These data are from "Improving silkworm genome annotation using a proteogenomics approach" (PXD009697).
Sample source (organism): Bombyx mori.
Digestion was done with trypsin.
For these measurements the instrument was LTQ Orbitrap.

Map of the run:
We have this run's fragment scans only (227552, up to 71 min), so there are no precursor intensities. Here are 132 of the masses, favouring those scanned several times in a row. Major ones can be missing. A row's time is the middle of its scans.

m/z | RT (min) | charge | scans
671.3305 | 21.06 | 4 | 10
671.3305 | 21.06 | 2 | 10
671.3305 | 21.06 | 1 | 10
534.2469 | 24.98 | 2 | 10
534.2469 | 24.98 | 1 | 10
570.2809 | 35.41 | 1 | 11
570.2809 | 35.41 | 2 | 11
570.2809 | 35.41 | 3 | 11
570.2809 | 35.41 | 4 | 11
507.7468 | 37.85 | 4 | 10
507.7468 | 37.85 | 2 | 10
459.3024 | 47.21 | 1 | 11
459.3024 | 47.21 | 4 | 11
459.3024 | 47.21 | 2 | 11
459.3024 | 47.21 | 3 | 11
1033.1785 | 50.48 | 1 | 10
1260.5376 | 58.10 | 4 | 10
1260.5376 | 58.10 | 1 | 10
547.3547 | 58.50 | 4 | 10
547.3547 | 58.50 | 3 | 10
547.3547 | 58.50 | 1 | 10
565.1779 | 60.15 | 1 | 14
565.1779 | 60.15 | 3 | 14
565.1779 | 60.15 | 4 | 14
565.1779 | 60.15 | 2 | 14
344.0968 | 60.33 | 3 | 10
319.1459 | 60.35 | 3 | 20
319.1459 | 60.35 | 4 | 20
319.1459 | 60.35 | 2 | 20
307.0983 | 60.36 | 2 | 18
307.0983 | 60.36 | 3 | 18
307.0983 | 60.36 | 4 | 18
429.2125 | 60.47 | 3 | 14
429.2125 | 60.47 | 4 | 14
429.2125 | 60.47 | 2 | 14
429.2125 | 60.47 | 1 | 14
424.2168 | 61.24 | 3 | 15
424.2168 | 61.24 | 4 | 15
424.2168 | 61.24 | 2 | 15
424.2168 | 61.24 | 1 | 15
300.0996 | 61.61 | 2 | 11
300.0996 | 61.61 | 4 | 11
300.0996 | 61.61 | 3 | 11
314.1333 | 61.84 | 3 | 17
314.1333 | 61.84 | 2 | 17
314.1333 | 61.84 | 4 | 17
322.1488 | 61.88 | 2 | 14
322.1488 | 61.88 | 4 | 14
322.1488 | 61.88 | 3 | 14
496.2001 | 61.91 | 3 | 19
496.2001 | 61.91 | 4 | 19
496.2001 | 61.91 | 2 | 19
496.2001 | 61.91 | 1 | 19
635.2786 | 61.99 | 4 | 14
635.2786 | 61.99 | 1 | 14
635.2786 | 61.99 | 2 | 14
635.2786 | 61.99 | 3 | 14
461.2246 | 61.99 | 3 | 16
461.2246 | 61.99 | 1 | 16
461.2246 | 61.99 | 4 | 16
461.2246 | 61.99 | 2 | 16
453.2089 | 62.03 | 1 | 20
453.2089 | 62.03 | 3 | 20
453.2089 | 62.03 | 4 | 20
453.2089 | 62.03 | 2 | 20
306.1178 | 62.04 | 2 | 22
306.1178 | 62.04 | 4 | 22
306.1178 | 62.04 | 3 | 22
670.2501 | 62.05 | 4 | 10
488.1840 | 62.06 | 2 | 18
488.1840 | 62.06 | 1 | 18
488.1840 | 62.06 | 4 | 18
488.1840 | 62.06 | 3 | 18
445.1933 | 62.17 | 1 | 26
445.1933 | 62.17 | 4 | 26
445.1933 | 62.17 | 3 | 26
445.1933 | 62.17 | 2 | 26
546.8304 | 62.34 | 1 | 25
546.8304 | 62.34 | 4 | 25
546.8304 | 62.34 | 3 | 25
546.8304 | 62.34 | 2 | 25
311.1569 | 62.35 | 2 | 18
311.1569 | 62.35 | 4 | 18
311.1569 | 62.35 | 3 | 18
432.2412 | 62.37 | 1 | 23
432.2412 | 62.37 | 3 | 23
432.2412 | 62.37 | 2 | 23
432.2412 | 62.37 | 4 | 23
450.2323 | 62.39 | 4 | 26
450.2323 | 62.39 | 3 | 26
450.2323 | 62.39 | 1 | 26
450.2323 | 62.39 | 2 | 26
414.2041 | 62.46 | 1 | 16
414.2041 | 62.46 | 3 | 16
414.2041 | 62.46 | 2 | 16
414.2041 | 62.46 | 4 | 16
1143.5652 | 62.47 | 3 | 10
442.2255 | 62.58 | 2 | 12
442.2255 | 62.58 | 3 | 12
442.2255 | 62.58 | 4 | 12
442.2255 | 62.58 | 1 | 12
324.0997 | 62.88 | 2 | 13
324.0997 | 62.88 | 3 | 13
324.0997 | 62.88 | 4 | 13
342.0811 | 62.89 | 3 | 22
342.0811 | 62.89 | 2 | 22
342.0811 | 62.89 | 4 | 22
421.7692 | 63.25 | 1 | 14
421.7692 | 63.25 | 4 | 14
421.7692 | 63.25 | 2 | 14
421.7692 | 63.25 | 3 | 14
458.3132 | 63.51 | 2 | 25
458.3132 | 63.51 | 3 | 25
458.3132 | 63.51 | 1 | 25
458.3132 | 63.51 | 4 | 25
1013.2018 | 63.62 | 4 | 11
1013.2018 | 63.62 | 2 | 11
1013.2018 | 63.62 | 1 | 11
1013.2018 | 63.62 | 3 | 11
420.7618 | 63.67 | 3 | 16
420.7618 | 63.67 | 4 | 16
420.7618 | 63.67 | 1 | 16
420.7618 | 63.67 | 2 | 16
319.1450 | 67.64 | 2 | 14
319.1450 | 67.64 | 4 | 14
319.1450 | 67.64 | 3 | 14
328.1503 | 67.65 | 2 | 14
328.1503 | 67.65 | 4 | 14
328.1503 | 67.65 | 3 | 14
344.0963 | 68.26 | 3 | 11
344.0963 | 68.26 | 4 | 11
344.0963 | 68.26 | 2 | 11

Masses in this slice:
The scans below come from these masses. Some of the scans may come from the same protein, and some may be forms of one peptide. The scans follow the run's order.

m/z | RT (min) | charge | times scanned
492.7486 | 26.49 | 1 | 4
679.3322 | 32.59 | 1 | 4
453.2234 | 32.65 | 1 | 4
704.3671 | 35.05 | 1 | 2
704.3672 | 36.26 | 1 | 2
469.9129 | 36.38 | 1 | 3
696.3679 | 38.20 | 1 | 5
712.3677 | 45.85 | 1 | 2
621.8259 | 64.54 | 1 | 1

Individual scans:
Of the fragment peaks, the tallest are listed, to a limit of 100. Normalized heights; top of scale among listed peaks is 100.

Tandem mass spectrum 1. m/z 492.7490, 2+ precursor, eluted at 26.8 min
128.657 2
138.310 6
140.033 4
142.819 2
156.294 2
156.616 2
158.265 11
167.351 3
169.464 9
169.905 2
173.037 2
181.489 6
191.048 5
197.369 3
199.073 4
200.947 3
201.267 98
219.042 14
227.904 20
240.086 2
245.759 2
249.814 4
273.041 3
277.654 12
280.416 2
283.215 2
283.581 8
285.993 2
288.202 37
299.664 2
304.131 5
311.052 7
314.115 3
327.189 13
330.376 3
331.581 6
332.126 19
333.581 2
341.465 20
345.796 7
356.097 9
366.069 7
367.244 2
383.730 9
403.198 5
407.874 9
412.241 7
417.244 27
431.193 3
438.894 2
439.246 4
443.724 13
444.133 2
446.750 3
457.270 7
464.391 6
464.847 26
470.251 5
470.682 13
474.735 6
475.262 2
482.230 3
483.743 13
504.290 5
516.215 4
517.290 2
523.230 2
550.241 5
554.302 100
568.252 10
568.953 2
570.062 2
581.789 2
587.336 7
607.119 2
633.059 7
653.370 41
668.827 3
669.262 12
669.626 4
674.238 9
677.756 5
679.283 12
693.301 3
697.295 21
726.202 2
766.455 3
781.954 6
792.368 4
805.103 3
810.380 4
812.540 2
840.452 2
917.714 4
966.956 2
Proposed sequence: C[+58.0055]GLVHELR
Reliability: probable, 90%
Other contenders: none
Source protein: Lysozyme (P48816)
Matched peaks: 288.202: y2; 417.244: y3; 554.302: y4; 277.654: y4++; 653.370: y5; 327.189: y5++; 766.455: y6; 383.730: y6++; 412.241: y7++; 219.042: b2; 332.126: b3; 431.193: b4; 568.252: b5; 697.295: b6; 810.380: b7; 314.115: b3-H2O; 550.241: b5-H2O; 679.283: b6-H2O; 792.368: b7-H2O; 191.048: a2; 304.131: a3; 403.198: a4; 483.743: precursor-H2O++

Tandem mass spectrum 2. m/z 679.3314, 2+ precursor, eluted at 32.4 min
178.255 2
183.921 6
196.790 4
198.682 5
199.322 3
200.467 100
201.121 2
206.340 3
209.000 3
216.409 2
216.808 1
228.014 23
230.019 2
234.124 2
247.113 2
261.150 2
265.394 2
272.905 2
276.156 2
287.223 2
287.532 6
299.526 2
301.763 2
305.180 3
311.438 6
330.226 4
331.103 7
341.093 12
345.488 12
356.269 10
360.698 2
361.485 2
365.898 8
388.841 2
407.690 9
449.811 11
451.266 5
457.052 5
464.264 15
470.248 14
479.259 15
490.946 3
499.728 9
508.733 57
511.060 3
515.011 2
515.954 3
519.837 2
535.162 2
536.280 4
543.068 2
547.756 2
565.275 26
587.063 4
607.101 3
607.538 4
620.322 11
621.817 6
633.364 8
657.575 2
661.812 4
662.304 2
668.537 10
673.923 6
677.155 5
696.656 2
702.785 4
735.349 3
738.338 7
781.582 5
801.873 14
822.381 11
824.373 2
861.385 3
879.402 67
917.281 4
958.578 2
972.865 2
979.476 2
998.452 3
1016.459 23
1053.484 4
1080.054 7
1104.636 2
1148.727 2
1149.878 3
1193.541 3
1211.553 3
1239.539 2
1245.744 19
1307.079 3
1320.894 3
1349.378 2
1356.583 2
Proposed sequence: N[Deamidated]IIHGSDSVESAK
Reliability: confident, 99%
Other contenders: none
Source protein: Nucleoside diphosphate kinase (100101186, Q1HPI5)
Matched peaks: 305.180: y3; 620.322: y6; 735.349: y7; 822.381: y8; 879.402: y9; 1016.459: y10; 508.733: y10++; 565.275: y11++; 621.817: y12++; 479.259: b4; 536.280: b5; 738.338: b7; 1053.484: b10; 1211.553: b12; 861.385: y9-H2O; 998.452: y10-H2O; 499.728: y10-H2O++; 1193.541: b12-H2O; 201.121: a2; 451.266: a4

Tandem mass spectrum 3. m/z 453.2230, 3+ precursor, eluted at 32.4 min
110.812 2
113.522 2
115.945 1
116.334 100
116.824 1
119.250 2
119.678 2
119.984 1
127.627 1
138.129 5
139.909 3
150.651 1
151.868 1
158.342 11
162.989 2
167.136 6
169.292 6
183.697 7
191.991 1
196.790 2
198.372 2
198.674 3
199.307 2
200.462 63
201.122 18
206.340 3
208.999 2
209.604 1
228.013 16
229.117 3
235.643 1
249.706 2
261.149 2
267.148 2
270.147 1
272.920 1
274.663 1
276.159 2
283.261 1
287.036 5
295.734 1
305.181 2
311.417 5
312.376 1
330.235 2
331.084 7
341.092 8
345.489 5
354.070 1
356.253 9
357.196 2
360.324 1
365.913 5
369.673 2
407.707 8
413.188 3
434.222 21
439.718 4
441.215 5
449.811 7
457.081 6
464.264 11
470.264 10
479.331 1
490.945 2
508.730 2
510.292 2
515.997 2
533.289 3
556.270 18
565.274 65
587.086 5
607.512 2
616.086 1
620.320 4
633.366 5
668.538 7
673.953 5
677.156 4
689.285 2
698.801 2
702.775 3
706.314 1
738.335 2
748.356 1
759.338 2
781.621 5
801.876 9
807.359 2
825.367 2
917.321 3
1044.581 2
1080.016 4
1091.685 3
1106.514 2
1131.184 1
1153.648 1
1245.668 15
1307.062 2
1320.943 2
Same neutral mass as scan 2, at another charge and at about the same time. Recurring here: that scan's b7, y3, y6, y10++ and y11++.
Proposed sequence: N[Deamidated]IIHGSDSVESAK
Reliability: confident, 98%
Other contenders: none
Source protein: Nucleoside diphosphate kinase (100101186, Q1HPI5)
Matched peaks: 305.181: y3; 434.222: y4; 533.289: y5; 267.148: y5++; 620.320: y6; 508.730: y10++; 565.274: y11++; 229.117: b2; 738.335: b7; 369.673: b7++; 825.367: b8; 413.188: b8++; 556.270: y11-H2O++; 807.359: b8-H2O; 201.122: a2

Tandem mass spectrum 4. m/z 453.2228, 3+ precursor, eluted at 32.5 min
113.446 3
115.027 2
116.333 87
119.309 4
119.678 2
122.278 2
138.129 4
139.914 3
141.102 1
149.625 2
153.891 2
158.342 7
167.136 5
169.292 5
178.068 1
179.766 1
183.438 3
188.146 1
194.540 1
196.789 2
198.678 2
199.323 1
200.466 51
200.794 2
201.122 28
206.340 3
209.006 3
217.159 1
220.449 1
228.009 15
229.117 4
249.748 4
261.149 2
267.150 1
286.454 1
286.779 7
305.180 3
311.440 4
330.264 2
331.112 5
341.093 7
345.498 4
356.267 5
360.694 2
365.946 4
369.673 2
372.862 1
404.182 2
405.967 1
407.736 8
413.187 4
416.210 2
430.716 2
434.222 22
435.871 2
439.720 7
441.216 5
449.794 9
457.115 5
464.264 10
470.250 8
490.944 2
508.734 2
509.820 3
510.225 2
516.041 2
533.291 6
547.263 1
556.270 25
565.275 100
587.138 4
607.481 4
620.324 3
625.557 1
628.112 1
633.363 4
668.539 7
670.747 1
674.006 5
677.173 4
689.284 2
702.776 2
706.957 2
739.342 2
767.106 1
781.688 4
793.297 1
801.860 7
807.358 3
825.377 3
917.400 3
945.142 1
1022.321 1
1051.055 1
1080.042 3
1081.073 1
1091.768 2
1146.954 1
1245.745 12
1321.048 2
The same precursor as scan 3 and at about the same time. Recurring here: that scan's b8++, y3, y4, y5, y5++, y6, y10++ and y11++.
Proposed sequence: N[Deamidated]IIHGSDSVESAK
Reliability: confident, 98%
Other contenders: none
Source protein: Nucleoside diphosphate kinase (100101186, Q1HPI5)
Matched peaks: 305.180: y3; 434.222: y4; 533.291: y5; 267.150: y5++; 620.324: y6; 508.734: y10++; 565.275: y11++; 229.117: b2; 369.673: b7++; 825.377: b8; 413.187: b8++; 416.210: y4-H2O; 556.270: y11-H2O++; 807.358: b8-H2O; 404.182: b8-H2O++; 201.122: a2

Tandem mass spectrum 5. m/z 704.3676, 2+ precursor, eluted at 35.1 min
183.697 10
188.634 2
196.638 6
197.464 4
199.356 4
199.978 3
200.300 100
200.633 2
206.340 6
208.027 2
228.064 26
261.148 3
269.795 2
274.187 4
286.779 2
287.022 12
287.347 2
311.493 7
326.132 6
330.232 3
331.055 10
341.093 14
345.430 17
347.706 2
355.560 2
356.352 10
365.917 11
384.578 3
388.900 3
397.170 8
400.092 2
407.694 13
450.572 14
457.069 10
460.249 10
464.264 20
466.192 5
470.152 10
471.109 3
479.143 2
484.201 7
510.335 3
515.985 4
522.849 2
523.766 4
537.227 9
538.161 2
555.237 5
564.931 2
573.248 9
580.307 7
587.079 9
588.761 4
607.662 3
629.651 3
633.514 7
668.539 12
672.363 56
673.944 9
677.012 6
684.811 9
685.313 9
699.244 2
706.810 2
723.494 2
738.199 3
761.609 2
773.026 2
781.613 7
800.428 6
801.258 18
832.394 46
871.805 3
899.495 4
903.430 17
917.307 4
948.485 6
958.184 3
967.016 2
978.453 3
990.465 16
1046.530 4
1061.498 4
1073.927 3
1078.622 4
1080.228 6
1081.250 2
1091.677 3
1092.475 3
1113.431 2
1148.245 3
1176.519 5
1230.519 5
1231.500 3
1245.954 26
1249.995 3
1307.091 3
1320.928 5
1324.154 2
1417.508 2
Proposed sequence: TFIM[Oxidation]VKPDGVQ[Deamidated]R
Reliability: unlikely, 35%
Other contenders: none
Source protein: Nucleoside diphosphate kinase (100101186, Q1HPI5), if the peptide is right
Matched peaks: 460.249: y4; 800.428: y7; 899.495: y8; 1046.530: y9; 523.766: y9++; 580.307: y10++; 948.485: b8

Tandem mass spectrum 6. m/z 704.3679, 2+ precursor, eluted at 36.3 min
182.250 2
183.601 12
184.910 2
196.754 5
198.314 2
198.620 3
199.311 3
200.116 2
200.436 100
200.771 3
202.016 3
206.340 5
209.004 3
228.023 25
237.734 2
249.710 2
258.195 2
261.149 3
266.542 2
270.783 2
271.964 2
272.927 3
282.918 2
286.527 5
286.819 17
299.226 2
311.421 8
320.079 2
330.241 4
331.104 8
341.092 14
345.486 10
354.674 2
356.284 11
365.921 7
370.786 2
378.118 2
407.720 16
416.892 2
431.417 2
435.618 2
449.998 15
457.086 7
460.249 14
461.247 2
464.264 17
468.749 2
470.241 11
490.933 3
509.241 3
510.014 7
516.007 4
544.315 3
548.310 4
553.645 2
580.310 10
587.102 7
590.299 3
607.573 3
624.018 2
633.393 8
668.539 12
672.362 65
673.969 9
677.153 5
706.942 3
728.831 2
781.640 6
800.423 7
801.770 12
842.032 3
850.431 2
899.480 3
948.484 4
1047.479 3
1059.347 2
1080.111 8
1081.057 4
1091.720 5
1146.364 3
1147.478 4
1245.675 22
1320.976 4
Proposed sequence: TFIM[Oxidation]VKPDGVQ[Deamidated]R
Reliability: unlikely, 30%
Other contenders: none
Source protein: Nucleoside diphosphate kinase (100101186, Q1HPI5), if the peptide is right
Matched peaks: 460.249: y4; 800.423: y7; 580.310: y10++; 509.241: b4; 948.484: b8; 548.310: y10-CH4SO++; 590.299: b5-H2O

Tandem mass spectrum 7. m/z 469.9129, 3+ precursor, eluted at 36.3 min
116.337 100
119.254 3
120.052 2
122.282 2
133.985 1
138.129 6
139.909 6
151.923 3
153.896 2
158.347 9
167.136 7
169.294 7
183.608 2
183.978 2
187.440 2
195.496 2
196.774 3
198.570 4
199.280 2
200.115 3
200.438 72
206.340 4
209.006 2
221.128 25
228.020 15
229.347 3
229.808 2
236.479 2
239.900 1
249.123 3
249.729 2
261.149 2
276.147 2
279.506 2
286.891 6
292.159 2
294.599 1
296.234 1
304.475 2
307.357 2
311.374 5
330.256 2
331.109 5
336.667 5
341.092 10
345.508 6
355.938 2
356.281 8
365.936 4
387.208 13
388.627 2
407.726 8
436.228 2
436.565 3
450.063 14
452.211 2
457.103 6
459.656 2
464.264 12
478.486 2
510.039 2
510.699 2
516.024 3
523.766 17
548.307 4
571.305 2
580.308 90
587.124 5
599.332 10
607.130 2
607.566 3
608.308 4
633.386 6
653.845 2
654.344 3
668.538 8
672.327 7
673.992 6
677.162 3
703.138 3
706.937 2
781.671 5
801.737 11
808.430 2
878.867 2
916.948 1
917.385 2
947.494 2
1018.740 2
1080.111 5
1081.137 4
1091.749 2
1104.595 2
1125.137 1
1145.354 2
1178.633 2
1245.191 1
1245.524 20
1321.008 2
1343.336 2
Proposed sequence: TFIM[Oxidation]VKPDGVQ[Deamidated]R
Reliability: probable, 90%
Other contenders: none
Source protein: Nucleoside diphosphate kinase (100101186, Q1HPI5)
Matched peaks: 672.327: y6; 336.667: y6++; 523.766: y9++; 580.308: y10++; 387.208: y10+++; 653.845: y11++; 436.228: y11+++; 249.123: b2; 608.308: b5; 548.307: y10-CH4SO++; 571.305: y10-H2O++; 221.128: a2; 436.565: y11+++ isotope; 654.344: y11++ isotope

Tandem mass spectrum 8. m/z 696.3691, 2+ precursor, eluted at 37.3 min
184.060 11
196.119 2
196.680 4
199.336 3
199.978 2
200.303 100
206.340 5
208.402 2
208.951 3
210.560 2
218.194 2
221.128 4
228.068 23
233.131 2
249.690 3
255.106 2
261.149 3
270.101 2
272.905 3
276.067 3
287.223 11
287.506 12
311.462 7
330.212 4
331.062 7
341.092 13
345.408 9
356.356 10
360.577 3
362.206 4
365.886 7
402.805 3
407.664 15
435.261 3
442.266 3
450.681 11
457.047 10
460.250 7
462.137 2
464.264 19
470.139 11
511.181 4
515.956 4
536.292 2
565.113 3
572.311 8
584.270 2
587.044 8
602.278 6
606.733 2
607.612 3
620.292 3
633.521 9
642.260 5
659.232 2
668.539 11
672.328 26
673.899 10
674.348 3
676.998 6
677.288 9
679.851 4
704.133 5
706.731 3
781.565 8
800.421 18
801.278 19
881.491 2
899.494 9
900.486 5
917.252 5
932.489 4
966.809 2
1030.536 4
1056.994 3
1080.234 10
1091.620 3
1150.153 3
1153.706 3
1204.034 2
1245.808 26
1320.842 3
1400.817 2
Proposed sequence: TFIMVKPDGVQ[Deamidated]R
Reliability: likely, 80%
Other contenders: none
Source protein: Nucleoside diphosphate kinase (100101186, Q1HPI5), if the peptide is right
Matched peaks: 460.250: y4; 672.328: y6; 800.421: y7; 899.494: y8; 1030.536: y9; 572.311: y10++; 362.206: b3; 932.489: b8; 221.128: a2

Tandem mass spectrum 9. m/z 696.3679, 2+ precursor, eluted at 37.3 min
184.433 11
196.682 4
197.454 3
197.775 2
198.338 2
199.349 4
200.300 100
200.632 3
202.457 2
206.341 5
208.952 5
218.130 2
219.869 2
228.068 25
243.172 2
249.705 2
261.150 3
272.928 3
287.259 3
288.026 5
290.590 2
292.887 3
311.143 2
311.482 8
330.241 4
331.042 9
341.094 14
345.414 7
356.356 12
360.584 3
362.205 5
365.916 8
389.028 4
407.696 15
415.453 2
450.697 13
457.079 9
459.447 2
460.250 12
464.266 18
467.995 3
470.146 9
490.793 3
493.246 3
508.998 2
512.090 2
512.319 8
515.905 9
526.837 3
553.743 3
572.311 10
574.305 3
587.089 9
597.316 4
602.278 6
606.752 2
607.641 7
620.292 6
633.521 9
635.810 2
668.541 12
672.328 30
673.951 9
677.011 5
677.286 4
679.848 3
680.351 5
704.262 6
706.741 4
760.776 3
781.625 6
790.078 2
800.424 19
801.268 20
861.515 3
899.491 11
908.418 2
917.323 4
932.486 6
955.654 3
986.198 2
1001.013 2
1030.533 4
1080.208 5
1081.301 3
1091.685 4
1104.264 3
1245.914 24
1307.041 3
Proposed sequence: TFIMVKPDGVQ[Deamidated]R
Reliability: probable, 95%
Other contenders: none
Source protein: Nucleoside diphosphate kinase (100101186, Q1HPI5)
Matched peaks: 460.250: y4; 672.328: y6; 800.424: y7; 899.491: y8; 1030.533: y9; 572.311: y10++; 362.205: b3; 493.246: b4; 932.486: b8; 574.305: b5-H2O

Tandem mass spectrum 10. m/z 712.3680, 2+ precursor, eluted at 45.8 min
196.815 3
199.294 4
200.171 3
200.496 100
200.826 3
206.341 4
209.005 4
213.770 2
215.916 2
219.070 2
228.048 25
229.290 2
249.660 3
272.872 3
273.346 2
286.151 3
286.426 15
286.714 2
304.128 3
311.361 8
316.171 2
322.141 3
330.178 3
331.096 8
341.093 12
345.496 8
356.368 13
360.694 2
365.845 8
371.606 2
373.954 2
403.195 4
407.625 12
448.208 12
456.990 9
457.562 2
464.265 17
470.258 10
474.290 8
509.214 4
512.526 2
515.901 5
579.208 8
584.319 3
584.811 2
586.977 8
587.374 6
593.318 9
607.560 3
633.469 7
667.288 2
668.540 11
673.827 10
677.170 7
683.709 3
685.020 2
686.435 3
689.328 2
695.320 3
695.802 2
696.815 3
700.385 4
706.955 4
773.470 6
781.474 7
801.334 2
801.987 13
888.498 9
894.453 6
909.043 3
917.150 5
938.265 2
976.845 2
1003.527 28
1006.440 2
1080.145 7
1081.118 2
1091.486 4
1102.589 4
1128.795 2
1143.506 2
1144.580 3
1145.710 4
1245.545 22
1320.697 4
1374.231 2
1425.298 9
Proposed sequence: YGTVDDSVIDIVK
Reliability: probable, 90%
Other contenders: none
Source protein: Uncharacterized protein (101742613, A0A8R2AQY0)
Matched peaks: 474.290: y4; 587.374: y5; 686.435: y6; 773.470: y7; 888.498: y8; 1003.527: y9; 1102.589: y10; 322.141: b3; 593.318: y11-H2O++; 304.128: b3-H2O; 403.195: b4-H2O

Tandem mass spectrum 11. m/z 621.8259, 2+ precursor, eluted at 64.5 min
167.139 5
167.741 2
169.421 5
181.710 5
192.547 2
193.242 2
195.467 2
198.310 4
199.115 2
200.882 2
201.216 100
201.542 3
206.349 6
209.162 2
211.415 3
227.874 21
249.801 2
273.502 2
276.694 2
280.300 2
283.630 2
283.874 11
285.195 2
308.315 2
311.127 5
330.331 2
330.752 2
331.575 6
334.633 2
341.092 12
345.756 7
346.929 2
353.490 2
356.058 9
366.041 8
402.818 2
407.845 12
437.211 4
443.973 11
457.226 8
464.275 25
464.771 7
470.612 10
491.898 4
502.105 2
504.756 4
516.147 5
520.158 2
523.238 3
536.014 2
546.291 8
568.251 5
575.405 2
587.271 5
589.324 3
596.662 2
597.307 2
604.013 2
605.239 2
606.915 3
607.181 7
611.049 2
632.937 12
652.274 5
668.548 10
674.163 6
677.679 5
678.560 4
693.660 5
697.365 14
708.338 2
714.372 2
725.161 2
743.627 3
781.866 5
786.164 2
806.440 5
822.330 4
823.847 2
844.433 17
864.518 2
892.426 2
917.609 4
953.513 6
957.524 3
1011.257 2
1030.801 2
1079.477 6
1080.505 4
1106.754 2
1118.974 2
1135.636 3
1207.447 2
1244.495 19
Proposed sequence: GDLLFFIFN[Deamidated]R
Reliability: possible, 40%
Other contenders: none
Source protein: 30K protein 15 (101746088, H9B448), if the peptide is right
Matched peaks: 437.211: y3; 697.365: y5; 844.433: y6; 957.524: y7; 546.291: b5; 806.440: b7; 953.513: b8

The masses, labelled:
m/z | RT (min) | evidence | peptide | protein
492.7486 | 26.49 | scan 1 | C[+58.0055]GLVHELR | Lysozyme (P48816)
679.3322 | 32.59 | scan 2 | N[Deamidated]IIHGSDSVESAK | Nucleoside diphosphate kinase (Q1HPI5)
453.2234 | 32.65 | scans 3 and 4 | N[Deamidated]IIHGSDSVESAK | Nucleoside diphosphate kinase (Q1HPI5)
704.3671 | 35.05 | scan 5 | TFIM[Oxidation]VKPDGVQ[Deamidated]R (only a guess) | Nucleoside diphosphate kinase (Q1HPI5), if the peptide is right
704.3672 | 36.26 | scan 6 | TFIM[Oxidation]VKPDGVQ[Deamidated]R (only a guess) | Nucleoside diphosphate kinase (Q1HPI5), if the peptide is right
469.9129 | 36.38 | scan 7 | TFIM[Oxidation]VKPDGVQ[Deamidated]R | Nucleoside diphosphate kinase (Q1HPI5)
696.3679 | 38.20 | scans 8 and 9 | TFIMVKPDGVQ[Deamidated]R | Nucleoside diphosphate kinase (Q1HPI5)
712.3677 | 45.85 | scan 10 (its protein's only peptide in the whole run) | YGTVDDSVIDIVK | Uncharacterized protein (A0A8R2AQY0) (rests on one peptide)
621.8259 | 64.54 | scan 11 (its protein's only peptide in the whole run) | GDLLFFIFN[Deamidated]R (only a guess) | 30K protein 15 (H9B448), if the peptide is right (rests on one peptide)

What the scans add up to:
- Scans 2, 3, 4, 7 and 9: 2 peptides of Nucleoside diphosphate kinase (100101186, Q1HPI5). These scans cover residues 9-20 and 117-129 of its 154 residues. Scans 5, 6 and 8 may belong here too.